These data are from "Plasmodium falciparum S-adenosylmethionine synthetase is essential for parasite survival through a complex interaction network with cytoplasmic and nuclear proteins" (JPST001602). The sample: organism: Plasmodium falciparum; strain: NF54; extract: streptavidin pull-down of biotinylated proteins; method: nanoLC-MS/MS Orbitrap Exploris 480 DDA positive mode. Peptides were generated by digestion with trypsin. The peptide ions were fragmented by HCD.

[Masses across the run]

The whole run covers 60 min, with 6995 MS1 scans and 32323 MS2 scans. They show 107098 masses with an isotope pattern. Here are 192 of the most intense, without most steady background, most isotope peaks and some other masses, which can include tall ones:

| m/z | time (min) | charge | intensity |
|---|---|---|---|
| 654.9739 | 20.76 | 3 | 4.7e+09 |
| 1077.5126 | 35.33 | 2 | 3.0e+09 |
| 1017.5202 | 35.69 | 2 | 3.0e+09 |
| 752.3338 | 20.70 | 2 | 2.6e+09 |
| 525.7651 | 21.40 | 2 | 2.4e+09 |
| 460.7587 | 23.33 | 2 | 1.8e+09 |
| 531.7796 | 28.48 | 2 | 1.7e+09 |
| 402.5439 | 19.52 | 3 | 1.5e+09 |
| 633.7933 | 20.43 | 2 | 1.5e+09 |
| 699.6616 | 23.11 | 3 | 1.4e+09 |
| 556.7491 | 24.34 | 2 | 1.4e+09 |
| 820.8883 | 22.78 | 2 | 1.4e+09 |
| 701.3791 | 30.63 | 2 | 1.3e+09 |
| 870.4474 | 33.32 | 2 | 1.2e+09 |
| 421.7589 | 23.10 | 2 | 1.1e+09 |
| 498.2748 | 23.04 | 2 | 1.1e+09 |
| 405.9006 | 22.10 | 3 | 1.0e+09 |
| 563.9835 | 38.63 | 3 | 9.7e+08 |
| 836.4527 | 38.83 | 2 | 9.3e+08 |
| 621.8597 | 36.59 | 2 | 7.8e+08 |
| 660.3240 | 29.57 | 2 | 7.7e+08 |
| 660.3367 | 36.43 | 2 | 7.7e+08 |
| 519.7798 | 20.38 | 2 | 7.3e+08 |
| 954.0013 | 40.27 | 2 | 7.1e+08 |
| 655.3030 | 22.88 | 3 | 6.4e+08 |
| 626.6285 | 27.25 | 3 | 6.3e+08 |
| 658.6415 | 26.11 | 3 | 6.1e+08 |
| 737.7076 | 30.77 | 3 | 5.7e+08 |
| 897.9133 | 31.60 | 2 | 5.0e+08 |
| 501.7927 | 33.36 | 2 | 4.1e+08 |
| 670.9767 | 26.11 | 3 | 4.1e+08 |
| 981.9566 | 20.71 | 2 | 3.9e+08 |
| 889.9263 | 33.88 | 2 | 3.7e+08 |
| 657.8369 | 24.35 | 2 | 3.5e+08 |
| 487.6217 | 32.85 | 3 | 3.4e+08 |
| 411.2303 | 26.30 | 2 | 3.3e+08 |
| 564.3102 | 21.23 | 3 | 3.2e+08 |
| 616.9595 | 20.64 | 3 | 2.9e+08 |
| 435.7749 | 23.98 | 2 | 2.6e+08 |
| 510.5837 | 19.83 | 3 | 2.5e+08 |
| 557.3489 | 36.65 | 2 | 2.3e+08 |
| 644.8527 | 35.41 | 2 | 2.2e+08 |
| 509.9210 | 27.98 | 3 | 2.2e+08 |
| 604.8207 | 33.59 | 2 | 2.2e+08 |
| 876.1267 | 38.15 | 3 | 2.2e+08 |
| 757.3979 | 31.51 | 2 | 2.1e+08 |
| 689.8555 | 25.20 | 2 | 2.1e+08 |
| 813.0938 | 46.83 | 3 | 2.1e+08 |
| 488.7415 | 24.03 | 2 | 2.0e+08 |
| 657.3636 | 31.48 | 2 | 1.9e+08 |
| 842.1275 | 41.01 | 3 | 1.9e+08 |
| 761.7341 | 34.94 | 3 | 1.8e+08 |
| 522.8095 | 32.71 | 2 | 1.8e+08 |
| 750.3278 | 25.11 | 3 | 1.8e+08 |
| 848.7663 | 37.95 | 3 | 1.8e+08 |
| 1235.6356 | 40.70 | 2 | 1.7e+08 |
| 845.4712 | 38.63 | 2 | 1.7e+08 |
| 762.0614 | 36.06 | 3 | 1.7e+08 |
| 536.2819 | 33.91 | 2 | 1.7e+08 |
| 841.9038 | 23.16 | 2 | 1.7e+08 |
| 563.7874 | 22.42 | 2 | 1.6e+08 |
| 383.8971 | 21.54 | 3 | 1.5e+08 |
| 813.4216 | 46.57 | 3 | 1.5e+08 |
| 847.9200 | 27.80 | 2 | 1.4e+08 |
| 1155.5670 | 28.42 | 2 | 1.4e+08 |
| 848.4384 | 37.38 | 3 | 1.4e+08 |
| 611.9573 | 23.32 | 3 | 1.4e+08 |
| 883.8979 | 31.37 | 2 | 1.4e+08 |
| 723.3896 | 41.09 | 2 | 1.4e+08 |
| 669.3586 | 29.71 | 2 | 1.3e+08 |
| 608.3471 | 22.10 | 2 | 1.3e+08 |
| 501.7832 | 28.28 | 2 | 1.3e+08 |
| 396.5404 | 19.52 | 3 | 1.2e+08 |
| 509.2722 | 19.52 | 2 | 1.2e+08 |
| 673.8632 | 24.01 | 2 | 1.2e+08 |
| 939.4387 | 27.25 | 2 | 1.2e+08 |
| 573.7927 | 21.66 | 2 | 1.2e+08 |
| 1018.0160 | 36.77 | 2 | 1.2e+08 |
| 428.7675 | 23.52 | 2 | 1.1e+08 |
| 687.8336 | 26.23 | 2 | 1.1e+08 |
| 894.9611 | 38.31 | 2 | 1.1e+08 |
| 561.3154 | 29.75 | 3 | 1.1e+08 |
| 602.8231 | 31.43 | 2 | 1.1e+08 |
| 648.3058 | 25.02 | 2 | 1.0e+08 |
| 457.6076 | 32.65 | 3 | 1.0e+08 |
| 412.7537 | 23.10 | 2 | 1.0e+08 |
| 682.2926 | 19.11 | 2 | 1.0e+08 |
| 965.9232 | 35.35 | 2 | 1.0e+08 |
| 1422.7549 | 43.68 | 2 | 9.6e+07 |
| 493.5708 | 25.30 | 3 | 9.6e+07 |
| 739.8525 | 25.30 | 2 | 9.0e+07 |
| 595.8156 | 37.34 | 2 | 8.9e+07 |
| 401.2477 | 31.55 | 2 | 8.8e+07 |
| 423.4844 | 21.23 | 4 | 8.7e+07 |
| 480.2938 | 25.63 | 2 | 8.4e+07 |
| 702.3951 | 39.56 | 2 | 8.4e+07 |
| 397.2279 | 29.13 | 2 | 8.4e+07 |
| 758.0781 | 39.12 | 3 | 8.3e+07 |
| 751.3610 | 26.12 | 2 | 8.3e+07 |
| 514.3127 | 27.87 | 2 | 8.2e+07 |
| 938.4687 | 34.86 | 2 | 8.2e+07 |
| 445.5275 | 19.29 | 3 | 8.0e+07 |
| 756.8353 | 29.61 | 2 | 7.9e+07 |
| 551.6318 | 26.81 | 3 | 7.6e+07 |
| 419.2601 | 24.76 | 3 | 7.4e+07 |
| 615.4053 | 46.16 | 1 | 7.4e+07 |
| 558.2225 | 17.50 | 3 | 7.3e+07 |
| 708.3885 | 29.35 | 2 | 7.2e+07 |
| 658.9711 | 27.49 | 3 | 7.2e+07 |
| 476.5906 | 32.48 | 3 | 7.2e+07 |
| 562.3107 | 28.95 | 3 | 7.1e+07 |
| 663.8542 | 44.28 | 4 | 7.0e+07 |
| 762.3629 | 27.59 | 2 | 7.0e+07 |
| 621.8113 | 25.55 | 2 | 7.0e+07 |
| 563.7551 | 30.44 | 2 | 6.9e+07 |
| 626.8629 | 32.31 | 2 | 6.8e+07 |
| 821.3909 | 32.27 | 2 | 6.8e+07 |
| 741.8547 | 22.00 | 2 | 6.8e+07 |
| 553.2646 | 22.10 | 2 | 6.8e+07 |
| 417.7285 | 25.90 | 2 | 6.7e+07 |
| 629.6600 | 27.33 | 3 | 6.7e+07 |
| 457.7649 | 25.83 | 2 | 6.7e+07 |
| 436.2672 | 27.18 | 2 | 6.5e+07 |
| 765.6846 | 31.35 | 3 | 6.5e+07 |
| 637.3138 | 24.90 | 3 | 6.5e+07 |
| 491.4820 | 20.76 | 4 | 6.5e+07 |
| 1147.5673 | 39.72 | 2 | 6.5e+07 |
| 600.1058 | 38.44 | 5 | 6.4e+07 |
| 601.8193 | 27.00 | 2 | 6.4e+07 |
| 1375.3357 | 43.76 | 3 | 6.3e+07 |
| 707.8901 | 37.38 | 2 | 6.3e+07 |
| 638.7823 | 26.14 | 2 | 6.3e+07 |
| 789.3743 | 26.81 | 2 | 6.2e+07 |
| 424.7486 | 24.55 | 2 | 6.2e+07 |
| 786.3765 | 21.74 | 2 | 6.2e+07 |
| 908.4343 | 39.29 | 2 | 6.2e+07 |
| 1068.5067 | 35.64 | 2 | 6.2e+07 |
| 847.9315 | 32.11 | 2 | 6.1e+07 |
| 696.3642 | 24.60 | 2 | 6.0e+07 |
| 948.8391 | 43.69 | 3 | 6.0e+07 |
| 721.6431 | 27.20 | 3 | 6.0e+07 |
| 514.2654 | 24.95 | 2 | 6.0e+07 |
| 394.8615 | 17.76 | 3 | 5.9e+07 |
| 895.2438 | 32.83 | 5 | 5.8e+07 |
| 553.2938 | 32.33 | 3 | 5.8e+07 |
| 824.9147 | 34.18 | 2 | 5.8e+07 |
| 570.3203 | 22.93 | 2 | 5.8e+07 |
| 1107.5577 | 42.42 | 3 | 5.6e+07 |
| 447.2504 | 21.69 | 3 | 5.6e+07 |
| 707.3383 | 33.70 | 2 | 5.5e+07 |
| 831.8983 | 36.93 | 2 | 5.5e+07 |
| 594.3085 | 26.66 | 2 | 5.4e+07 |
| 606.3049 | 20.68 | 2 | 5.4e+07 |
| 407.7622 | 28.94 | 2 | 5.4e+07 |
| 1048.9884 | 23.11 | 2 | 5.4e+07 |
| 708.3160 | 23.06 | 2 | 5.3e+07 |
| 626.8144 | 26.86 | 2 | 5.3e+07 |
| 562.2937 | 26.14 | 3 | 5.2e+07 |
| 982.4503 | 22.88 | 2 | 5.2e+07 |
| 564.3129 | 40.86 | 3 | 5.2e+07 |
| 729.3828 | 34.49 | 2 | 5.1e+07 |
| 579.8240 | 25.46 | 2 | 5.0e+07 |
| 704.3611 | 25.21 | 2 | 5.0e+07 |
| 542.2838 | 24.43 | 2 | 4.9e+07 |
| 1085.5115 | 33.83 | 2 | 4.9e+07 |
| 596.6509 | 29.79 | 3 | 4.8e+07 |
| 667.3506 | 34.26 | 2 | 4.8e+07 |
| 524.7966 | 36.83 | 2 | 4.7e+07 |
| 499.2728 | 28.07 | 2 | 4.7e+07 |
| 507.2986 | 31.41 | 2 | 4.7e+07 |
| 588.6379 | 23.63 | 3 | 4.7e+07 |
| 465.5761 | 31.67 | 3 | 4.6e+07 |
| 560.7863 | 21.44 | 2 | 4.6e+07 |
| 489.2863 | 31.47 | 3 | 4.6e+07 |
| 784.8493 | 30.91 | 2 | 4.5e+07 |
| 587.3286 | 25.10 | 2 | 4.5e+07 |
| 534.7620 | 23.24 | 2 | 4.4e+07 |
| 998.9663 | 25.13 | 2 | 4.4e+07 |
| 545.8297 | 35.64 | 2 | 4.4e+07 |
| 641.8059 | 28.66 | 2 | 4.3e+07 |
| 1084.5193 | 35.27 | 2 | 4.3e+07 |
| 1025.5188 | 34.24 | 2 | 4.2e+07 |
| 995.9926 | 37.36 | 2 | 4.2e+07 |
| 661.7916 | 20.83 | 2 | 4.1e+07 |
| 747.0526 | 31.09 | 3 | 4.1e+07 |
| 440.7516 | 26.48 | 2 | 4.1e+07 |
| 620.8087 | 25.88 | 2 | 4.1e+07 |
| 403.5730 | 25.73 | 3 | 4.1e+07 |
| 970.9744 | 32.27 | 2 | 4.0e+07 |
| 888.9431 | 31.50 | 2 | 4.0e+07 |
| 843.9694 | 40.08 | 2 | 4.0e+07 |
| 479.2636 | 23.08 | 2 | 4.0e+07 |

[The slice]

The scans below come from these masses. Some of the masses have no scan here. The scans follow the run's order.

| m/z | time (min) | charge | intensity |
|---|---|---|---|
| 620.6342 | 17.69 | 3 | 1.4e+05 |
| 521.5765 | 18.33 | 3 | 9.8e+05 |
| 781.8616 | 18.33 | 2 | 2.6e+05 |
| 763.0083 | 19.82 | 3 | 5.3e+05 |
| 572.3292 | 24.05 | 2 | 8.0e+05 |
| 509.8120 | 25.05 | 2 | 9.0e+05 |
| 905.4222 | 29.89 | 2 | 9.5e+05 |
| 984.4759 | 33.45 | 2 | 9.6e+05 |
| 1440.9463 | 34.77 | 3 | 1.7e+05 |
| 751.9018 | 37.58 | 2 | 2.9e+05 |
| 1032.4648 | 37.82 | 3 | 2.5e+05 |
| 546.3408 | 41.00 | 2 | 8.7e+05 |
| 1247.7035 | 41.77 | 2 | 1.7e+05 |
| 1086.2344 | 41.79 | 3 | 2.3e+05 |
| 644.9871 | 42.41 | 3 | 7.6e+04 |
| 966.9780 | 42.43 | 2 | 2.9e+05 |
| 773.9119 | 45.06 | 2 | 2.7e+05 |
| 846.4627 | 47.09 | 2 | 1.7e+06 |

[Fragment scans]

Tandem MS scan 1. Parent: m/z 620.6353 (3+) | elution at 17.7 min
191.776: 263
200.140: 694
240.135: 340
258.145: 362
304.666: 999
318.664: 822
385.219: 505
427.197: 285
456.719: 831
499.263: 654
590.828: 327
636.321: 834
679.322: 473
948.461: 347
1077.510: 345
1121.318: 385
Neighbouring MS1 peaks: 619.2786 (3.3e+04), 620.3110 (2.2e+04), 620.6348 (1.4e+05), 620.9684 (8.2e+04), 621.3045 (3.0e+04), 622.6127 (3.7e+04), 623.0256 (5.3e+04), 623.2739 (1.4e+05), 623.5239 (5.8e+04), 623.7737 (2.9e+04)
Annotation:
y8+	948.461
y9+ +E	1077.510
b3+ +RLD	385.219
b4+ +N	499.263
b5+ +H	636.321
b5++	318.664
b7++ +FE	456.719
y2-H2O+	258.145
Shortlist:
1. RLDNHFETTQNVEEK (prob. 90%)

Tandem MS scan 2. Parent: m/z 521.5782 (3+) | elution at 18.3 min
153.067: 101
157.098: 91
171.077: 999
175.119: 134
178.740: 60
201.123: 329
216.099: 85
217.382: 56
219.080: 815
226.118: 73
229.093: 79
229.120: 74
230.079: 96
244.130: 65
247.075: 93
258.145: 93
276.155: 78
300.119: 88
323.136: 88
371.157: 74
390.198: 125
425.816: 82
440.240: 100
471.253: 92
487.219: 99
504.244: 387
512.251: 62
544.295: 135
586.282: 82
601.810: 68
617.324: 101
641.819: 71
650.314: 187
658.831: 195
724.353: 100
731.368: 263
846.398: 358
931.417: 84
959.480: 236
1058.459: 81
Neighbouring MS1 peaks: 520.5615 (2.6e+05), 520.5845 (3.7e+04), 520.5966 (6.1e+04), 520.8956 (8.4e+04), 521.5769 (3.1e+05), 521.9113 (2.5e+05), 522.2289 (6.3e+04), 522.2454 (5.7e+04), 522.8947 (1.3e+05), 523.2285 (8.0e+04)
Annotation:
y2+ +EK	276.155
y3+ +N	390.198
y4+ +N	504.244
y5+ +I	617.324
y6+ +N	731.368
y7+ +D	846.398
y8+ +I	959.480
y9++ +K	544.295
y10++ +D	601.810
y11++ +N	658.831
y12++ +M	724.353
b2+ +DM	247.075
y2-H2O+	258.145
y4-NH3+	487.219
y11-NH3++	650.314
a2+	219.080
int. ID-CO	201.123
int. NN	229.093
int. ID	229.120
int. ND	230.079
int. DK	244.130
Shortlist:
1. DMNDKIDNINNEK (prob. 99%)

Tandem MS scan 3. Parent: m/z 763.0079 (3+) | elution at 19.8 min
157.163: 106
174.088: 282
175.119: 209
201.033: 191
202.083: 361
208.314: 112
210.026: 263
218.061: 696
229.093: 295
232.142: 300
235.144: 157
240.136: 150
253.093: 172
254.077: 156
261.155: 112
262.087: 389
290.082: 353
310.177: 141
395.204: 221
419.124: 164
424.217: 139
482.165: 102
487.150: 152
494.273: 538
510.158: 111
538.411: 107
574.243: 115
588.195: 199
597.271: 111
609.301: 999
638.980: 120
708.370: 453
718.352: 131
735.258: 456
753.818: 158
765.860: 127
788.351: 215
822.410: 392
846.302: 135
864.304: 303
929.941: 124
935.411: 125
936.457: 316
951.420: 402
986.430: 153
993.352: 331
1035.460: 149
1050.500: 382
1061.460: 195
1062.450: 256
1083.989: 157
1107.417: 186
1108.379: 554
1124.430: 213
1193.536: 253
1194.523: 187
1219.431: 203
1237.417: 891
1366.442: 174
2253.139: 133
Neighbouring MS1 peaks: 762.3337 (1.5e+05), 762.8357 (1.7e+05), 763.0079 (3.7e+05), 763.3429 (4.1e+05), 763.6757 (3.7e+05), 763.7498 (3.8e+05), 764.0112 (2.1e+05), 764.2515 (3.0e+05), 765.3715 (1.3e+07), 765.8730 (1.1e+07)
Annotation:
y1+ +R	175.119
y2+ +G	232.142
y3+ +Y	395.204
y4+ +V	494.273
y5+ +D	609.301
y6+ +V	708.370
y7+ +N	822.410
y8+ +N	936.457
y9+ +N	1050.500
b2+ +NS	202.083
b10+	1124.430
b10-NH3+	1107.417
a2+	174.088
int. DHDN	482.165
Shortlist:
1. NSNNNVDHDNINNNVDVYGR (prob. 99%)

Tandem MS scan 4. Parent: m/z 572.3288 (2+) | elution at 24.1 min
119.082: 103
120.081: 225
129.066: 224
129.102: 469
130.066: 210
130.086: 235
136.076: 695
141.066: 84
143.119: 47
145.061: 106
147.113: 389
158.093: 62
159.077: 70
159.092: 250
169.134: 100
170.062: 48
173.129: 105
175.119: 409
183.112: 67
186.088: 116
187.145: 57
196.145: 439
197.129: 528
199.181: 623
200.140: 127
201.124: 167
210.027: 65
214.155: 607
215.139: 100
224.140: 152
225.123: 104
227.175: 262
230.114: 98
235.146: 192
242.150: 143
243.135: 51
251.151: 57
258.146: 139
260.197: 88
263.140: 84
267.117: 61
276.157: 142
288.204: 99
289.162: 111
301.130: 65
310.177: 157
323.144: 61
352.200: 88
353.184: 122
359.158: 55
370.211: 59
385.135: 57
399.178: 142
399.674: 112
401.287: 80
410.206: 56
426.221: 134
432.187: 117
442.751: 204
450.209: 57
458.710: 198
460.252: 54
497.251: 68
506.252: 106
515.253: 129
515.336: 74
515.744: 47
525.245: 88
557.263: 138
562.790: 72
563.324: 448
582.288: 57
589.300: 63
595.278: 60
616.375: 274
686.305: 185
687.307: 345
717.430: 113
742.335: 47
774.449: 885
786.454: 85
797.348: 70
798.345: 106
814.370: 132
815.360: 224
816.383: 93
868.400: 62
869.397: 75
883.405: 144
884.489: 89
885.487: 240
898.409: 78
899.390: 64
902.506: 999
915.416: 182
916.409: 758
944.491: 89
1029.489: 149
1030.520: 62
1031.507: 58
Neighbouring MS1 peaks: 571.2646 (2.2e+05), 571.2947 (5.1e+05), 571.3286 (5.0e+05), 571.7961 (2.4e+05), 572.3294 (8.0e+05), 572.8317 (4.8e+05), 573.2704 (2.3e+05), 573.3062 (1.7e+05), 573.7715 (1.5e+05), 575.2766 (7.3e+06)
Annotation:
y1+ +R	175.119
y2+ +L	288.204
y3+ +L	401.287
y4+ +N	515.336
y5+ +T	616.375
y6+ +T	717.430
y7+ +G	774.449
y8+ +Q	902.506
b2+ +QI	242.150
b3+ +Q	370.211
y1-NH3+	158.093
y8-H2O+	884.489
y8-NH3+	885.487
y8-H2O++	442.751
b2-H2O+	224.140
b2-NH3+	225.123
b3-H2O+	352.200
b3-NH3+	353.184
b4-NH3+	410.206
a2+	214.155
parent-H2O++	563.324
Shortlist:
1. QIQGTTNLLR (prob. 99%)

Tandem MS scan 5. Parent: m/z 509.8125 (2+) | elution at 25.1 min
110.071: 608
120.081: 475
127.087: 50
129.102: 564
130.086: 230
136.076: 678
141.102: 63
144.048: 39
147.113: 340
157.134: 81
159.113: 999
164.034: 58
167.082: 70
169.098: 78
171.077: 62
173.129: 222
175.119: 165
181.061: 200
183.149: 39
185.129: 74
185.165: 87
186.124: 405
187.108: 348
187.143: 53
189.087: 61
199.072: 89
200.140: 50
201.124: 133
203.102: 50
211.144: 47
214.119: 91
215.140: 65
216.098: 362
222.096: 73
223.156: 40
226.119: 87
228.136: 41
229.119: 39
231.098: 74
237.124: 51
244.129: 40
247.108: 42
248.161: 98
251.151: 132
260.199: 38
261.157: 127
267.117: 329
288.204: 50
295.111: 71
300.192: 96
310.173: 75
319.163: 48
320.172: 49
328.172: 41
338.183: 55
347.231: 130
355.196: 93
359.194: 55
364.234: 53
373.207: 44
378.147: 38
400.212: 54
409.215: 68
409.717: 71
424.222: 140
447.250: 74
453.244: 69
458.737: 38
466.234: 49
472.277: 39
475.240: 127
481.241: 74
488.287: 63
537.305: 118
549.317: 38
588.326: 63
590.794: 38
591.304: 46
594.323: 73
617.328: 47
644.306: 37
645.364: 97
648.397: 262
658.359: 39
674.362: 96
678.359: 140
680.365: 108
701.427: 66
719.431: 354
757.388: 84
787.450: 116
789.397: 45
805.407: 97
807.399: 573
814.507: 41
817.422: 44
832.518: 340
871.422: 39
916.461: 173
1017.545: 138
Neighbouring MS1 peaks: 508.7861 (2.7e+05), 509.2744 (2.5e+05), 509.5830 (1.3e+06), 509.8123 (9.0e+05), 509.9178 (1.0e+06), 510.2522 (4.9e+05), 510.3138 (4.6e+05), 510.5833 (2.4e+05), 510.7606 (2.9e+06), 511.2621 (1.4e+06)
Annotation:
y1+ +K	147.113
y2+ +T	248.161
y3+ +V	347.231
y6+ +TSI	648.397
y7+ +A	719.431
y8+ +I	832.518
b2+ +SV	187.108
b3+ +I	300.192
b5+ +AT	472.277
y1-H2O+	129.102
y1-NH3+	130.086
y7-H2O+	701.427
y8-H2O+	814.507
b2-H2O+	169.098
a2+	159.113
int. IATS	373.207
Shortlist:
1. SVIATSIVTK (prob. 99%)
Probably mixed in: SQMYTELHIYNK [z=3] - b2+ 216.098, y2+ 261.157, y3+ 424.222, y4+ 537.305, y5+ 674.362, y6+ 787.450, y8+ 1017.545

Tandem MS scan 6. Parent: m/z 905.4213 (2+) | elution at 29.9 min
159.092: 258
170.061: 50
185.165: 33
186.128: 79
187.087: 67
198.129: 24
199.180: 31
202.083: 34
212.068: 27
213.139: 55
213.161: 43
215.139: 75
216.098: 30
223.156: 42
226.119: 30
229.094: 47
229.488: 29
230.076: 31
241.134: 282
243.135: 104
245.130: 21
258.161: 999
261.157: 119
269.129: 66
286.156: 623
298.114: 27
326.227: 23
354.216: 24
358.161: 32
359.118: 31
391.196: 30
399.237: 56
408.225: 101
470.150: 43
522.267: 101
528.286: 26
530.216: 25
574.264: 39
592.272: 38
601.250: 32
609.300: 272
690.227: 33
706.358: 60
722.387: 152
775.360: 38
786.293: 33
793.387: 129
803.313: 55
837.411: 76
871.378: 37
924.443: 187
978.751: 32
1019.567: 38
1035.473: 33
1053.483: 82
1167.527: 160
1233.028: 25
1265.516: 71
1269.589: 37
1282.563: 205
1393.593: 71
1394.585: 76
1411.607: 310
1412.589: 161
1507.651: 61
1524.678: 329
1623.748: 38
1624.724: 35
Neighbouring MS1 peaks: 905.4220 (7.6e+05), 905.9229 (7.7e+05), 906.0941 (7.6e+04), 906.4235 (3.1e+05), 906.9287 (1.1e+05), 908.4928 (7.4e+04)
Annotation:
y2+ +NK	261.157
y3+ +F	408.225
y4+ +N	522.267
y5+ +S	609.300
y6+ +I	722.387
y7+ +D	837.411
y8+ +S	924.443
y9+ +E	1053.483
y10+ +N	1167.527
y11+ +D	1282.563
y12+ +E	1411.607
y13+ +I	1524.678
y14+ +V	1623.748
b2+ +WV	286.156
b3+ +I	399.237
b4+ +E	528.286
y3-NH3+	391.196
y5-NH3+	592.272
y9-H2O+	1035.473
y11-NH3+	1265.516
y12-H2O+	1393.593
y12-NH3+	1394.585
y13-NH3+	1507.651
a2+	258.161
int. VI-CO	185.165
int. SN	202.083
int. VI	213.161
int. IE-CO	215.139
int. DN	230.076
int. IE	243.135
int. IED	358.161
int. EDN	359.118
immonium W	159.092
Shortlist:
1. WVIEDNESDISNFNK (prob. 99%)

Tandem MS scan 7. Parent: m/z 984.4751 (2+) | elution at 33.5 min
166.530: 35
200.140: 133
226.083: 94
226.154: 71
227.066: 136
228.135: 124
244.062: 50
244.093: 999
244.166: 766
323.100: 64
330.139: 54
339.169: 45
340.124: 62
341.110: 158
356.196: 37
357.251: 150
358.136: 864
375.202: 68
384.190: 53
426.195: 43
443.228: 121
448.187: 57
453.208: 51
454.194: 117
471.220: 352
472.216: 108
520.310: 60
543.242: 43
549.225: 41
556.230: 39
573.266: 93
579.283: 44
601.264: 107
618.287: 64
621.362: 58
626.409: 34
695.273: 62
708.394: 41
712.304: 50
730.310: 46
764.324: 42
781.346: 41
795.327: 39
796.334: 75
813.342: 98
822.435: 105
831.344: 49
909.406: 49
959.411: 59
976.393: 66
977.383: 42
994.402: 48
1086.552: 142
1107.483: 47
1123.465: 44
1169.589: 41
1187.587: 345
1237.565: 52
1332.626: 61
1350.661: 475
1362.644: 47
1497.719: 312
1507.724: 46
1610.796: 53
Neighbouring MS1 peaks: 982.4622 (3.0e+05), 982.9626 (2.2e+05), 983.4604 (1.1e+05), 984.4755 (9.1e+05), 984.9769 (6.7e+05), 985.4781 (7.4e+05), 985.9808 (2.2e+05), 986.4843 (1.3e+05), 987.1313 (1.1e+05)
Annotation:
y2+ +PK	244.166
y3+ +I	357.251
y4+ +Y	520.310
y5+ +T	621.362
y6+ +S	708.394
y7+ +N	822.435
y9+ +TY	1086.552
y10+ +T	1187.587
y11+ +Y	1350.661
y12+ +F	1497.719
y13+ +L	1610.796
b2+ +DQ	244.093
b3+ +N	358.136
b4+ +L	471.220
b5+ +F	618.287
b6+ +Y	781.346
y2-H2O+	226.154
y10-H2O+	1169.589
y11-H2O+	1332.626
b2-H2O+	226.083
b2-NH3+	227.066
b3-H2O+	340.124
b3-NH3+	341.110
b4-H2O+	453.208
b4-NH3+	454.194
b5-NH3+	601.264
b6-NH3+	764.324
a3+	330.139
a4+	443.228
int. NL-CO	200.140
int. NL	228.135
int. QNL	356.196
int. NLF	375.202
Shortlist:
1. DQNLFYTTYNSTYIPK (prob. 99%)

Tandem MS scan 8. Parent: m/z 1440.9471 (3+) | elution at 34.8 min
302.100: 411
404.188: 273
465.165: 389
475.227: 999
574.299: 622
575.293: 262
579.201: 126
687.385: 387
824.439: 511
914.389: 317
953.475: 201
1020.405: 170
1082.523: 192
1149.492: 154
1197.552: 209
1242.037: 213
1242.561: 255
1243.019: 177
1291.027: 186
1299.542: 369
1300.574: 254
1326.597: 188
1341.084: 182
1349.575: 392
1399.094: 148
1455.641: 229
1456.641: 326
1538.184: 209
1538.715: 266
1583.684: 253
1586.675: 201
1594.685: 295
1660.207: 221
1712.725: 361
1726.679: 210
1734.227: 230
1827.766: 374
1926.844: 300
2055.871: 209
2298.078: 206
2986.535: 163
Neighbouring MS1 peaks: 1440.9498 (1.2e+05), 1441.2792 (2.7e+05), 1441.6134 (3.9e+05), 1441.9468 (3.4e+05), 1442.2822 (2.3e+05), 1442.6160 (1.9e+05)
Annotation:
y3+ +NDR	404.188
y4+ +A	475.227
y5+ +V	574.299
y6+ +L	687.385
y7+ +H	824.439
y8+ +E	953.475
y9+ +E	1082.523
y10+ +D	1197.552
y11+ +E	1326.597
y12+ +E	1455.641
y13+ +Q	1583.684
y14+ +E	1712.725
y15+ +D	1827.766
y15++	914.389
y16+ +V	1926.844
y19++ +NEQ	1149.492
y21++ +NA	1242.037
y22++ +D	1299.542
y27++	1594.685
y28++ +M	1660.207
y22-NH3++	1291.027
int. N[Deamidated]GE	302.100
int. N[Deamidated]GEY	465.165
y12+ isotope	1456.641
Shortlist:
1. YLN[Deamidated]GEYNFMNYDVVDNANEQVDEQEEDEEHLVANDR (prob. 70%)
2. YLNGEYN[Deamidated]FMNYDVVDNANEQVDEQEEDEEHLVANDR (prob. 15%)
3. YLNGEYNFMNYDVVDNANEQVDEQEEDEEHLVANDR at M+1 (prob. 10%)

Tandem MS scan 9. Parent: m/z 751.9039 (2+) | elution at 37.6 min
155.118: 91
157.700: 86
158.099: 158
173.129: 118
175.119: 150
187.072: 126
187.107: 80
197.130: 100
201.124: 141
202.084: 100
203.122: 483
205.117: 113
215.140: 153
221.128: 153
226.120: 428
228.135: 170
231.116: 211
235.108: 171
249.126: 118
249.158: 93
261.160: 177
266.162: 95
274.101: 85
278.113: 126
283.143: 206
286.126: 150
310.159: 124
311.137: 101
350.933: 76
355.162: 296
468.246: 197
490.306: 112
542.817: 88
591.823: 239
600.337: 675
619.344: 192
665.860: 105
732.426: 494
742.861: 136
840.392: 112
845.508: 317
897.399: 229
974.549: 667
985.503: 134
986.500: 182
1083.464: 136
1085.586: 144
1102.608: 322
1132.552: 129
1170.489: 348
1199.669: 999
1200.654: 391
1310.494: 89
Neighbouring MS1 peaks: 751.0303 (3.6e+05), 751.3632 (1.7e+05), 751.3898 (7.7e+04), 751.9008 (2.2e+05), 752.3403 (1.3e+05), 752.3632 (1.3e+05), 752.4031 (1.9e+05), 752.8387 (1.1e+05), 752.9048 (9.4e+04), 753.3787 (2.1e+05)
Annotation: -
Shortlist: no reliable match

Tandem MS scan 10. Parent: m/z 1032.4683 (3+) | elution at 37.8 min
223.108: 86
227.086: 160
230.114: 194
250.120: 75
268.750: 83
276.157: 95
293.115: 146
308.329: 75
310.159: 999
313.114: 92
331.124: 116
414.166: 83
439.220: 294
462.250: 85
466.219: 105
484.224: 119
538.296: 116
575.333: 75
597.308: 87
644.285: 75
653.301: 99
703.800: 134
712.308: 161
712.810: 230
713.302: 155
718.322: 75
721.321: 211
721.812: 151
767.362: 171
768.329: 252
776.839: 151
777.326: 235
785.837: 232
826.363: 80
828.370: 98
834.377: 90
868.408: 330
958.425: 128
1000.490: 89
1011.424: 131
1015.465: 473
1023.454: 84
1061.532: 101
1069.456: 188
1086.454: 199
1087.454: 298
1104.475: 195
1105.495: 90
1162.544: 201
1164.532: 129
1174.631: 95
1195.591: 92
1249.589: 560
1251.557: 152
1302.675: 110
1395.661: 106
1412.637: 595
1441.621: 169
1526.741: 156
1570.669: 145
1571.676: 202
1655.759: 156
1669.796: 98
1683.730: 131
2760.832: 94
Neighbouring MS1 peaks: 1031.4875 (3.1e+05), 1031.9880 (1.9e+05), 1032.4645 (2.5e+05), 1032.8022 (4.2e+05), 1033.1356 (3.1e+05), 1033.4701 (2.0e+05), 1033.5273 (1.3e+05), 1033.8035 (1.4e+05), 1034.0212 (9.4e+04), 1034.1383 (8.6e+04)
Annotation:
y2+ +EK	276.157
y3+ +Y	439.220
y4+ +V	538.296
y6+ +ND	767.362
y7+ +T	868.408
y8+ +F	1015.465
y9+ +F	1162.544
y10+ +S	1249.589
y11+ +Y	1412.637
b3+ +ESN	331.124
b9+	1087.454
b10+ +K[Biotin]	1441.621
b10++	721.321
b11+ +E	1570.669
b11++	785.837
b12+ +I	1683.730
b3-H2O+	313.114
b4-H2O+	414.166
b7-H2O+	826.363
b10-H2O++	712.308
b10-NH3++	712.810
b11-H2O++	776.839
b11-NH3++	777.326
b14-H2O++	958.425
b16-H2O++	1105.495
a12+	1655.759
int. TQ	230.114
int. YE	293.115
int. EK[Biotin]	484.224
int. K[Biotin]EI	597.308
b11+ isotope	1571.676
Shortlist:
1. ESNTQFHNEK[Biotin]EIYSFFTNDVYEK (prob. 90%)

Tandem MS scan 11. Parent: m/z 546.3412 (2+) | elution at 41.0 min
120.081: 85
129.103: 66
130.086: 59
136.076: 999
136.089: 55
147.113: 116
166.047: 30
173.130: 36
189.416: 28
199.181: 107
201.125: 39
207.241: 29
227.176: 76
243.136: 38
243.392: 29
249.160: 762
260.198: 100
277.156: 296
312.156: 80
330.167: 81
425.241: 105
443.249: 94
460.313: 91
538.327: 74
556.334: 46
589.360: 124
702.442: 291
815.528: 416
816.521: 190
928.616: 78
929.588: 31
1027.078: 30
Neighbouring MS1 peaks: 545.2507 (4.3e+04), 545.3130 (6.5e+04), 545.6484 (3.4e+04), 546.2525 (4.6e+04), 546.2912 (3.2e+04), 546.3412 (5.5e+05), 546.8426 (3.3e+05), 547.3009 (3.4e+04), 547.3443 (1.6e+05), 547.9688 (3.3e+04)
Annotation:
y1+ +K	147.113
y2+ +L	260.198
y4+ +SI	460.313
y5+ +E	589.360
y6+ +L	702.442
y7+ +I	815.528
y8+ +L	928.616
b2+ +YL	277.156
y1-H2O+	129.103
y1-NH3+	130.086
a2+	249.160
int. SI-CO	173.130
int. LI-CO	199.181
int. SI	201.125
int. LI	227.176
int. LE	243.136
int. LES-H2O	312.156
int. LES	330.167
int. ILES	443.249
immonium Y	136.076
Shortlist:
1. YLILESILK (prob. 99%)

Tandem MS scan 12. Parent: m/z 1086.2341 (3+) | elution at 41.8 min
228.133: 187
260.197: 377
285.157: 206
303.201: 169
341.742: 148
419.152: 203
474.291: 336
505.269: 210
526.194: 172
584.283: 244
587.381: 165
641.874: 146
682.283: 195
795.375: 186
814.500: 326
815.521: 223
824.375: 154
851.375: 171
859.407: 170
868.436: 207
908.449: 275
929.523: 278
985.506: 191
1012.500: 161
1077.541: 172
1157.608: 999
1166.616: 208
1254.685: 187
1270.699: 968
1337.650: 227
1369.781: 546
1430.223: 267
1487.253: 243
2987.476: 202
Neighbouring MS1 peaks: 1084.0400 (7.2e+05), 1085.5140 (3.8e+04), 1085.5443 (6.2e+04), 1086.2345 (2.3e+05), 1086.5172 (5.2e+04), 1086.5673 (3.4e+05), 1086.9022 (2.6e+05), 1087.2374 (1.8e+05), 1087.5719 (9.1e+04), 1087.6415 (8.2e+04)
Annotation:
y2+ +LK	260.197
y4+ +DV	474.291
y5+ +I	587.381
y7+ +NL	814.500
y8+ +D	929.523
y10+ +NN	1157.608
y11+ +I	1270.699
y12+ +V	1369.781
y20++	1166.616
b3+ +GVQ	285.157
b6+ +NNA	584.283
b7-NH3+	682.283
b8-NH3+	795.375
b9-NH3+	908.449
int. VQ	228.133
int. DLLY	505.269
Shortlist:
1. GVQNNADLLYDVDKDNLVINNDNLIDVLK (prob. 90%)

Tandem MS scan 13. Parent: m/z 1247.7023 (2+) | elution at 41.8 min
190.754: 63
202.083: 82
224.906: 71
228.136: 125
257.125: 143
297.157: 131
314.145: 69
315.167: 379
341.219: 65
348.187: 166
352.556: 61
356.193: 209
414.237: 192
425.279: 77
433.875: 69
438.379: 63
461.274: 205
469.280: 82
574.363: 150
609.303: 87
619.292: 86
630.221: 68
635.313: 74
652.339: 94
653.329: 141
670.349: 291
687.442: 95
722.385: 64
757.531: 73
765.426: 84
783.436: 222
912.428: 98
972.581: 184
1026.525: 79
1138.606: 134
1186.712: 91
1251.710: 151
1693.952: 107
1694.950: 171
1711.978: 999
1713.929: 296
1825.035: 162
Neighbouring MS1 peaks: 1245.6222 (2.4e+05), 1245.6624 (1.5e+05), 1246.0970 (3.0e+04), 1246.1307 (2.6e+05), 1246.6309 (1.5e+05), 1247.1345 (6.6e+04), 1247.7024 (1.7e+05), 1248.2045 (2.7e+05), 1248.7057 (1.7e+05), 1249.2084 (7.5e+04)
Annotation:
y3+ +NSK	348.187
y4+ +I	461.274
y5+ +I	574.363
y6+ +I	687.442
y9+ +GDI	972.581
y11+ +TI	1186.712
y16+	1711.978
y17+ +I	1825.035
b2+ +NS	202.083
b3+ +I	315.167
b4+ +V	414.237
b6+ +QQ	670.349
b7+ +I	783.436
y16-H2O+	1693.952
y16-NH3+	1694.950
b3-H2O+	297.157
b6-H2O+	652.339
b6-NH3+	653.329
b7-H2O+	765.426
int. VQ	228.136
int. QQ	257.125
int. IVQ	341.219
int. VQQ	356.193
int. IVQQ	469.280
Shortlist:
1. NSIVQQIPSNNLTIGDIIIINSK (prob. 99%)

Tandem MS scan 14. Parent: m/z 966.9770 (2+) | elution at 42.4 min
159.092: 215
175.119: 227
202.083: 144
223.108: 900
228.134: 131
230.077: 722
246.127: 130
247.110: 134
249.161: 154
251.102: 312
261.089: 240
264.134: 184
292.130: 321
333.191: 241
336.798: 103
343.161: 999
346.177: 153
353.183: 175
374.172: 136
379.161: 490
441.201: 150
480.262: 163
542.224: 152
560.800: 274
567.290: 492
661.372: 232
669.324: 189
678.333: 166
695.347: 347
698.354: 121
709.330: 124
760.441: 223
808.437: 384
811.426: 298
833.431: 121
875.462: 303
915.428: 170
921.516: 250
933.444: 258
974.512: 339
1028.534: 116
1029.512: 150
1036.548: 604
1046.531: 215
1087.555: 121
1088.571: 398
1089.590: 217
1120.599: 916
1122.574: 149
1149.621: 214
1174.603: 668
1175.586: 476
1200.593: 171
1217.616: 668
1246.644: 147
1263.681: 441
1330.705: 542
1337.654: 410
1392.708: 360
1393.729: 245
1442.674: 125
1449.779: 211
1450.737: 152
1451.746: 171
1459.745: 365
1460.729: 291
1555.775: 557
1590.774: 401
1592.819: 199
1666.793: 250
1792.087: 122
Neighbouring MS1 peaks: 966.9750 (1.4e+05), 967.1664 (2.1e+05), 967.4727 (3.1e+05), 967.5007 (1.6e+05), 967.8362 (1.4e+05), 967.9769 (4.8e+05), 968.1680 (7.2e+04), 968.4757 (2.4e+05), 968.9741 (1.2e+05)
Annotation:
y1+ +R	175.119
y5+	661.372
y6+ +V	760.441
y7+ +D	875.462
y9+ +NV	1088.571
y10+ +E	1217.616
y11+ +L	1330.705
y12+ +E	1459.745
y13+ +M	1590.774
b2+ +ND	230.077
b3+ +I	343.161
y10-NH3+	1200.593
a2+	202.083
int. IME	374.172
Shortlist:
1. NDIMELENVDVMLLER (prob. 99%)

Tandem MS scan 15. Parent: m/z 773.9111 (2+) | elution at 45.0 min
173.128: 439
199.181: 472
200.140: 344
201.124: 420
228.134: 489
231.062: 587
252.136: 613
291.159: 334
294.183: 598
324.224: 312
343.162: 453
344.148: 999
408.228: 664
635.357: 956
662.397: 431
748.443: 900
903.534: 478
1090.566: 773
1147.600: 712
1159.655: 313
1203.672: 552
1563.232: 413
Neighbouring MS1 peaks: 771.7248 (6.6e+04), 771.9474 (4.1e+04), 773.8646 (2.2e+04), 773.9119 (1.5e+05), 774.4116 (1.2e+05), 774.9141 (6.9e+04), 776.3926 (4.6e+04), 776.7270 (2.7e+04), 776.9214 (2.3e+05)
Annotation:
y2+ +FK	294.183
y3+ +N	408.228
y5+ +NI	635.357
y6+ +I	748.443
y10+	1203.672
b2+ +DD	231.062
b3+ +I	344.148
int. NL-CO	200.140
int. NL	228.134
int. LDN	343.162
Shortlist:
1. DDILDNLININFK (prob. 99%)

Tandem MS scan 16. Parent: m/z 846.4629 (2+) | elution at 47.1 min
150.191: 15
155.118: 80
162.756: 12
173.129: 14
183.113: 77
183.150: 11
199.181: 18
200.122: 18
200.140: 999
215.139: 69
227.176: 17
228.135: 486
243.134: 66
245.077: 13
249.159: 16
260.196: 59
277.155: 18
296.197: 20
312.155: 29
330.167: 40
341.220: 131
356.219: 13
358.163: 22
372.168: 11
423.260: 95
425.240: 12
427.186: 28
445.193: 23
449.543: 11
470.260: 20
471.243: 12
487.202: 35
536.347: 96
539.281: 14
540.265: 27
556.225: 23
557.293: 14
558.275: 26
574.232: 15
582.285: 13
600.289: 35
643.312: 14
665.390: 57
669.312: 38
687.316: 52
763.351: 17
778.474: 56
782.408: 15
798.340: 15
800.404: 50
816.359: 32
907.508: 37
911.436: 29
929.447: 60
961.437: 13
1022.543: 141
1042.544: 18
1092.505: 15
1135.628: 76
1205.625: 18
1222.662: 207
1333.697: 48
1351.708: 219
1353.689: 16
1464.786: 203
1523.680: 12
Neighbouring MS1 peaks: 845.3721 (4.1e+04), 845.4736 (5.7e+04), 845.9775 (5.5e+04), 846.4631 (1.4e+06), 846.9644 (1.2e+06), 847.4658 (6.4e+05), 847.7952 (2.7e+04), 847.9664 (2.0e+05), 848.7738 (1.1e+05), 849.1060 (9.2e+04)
Annotation:
y2+ +LK	260.196
y3+ +Y	423.260
y4+ +L	536.347
y5+ +E	665.390
y6+ +L	778.474
y7+ +E	907.508
y8+ +D	1022.543
y9+ +L	1135.628
y10+ +S	1222.662
y11+ +E	1351.708
y12+ +I	1464.786
b2+ +NI	228.135
b3+ +I	341.220
b4+ +E	470.260
b5+ +S	557.293
y10-NH3+	1205.625
y11-H2O+	1333.697
b5-H2O+	539.281
b5-NH3+	540.265
a2+	200.140
int. II-CO	199.181
int. IE-CO	215.139
int. II	227.176
int. IE	243.134
int. DE	245.077
int. LY-CO	249.159
int. LY	277.155
int. IES-H2O	312.155
int. IES	330.167
int. IIE	356.219
int. LDE	358.163
int. ESLD	445.193
int. LDEL	471.243
int. DELE	487.202
Shortlist:
1. NIIESLDELELYLK (prob. 99%)

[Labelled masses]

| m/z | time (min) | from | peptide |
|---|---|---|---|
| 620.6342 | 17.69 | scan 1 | RLDNHFETTQNVEEK |
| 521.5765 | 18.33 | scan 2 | DMNDKIDNINNEK |
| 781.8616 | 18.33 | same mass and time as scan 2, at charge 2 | DMNDKIDNINNEK |
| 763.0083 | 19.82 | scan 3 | NSNNNVDHDNINNNVDVYGR |
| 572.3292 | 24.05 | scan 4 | QIQGTTNLLR |
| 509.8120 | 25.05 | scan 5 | SVIATSIVTK |
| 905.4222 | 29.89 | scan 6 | WVIEDNESDISNFNK |
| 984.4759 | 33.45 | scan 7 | DQNLFYTTYNSTYIPK |
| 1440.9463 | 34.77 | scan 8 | YLN[Deamidated]GEYNFMNYDVVDNANEQVDEQEEDEEHLVANDR (modification uncertain) |
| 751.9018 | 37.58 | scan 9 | unlabelled |
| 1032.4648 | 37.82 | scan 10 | ESNTQFHNEK[Biotin]EIYSFFTNDVYEK |
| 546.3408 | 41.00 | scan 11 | YLILESILK |
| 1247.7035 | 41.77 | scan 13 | NSIVQQIPSNNLTIGDIIIINSK |
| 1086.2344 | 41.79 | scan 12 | GVQNNADLLYDVDKDNLVINNDNLIDVLK |
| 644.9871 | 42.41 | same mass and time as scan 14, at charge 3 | NDIMELENVDVMLLER |
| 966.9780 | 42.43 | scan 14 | NDIMELENVDVMLLER |
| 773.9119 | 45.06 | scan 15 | DDILDNLININFK |
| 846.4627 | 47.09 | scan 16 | NIIESLDELELYLK |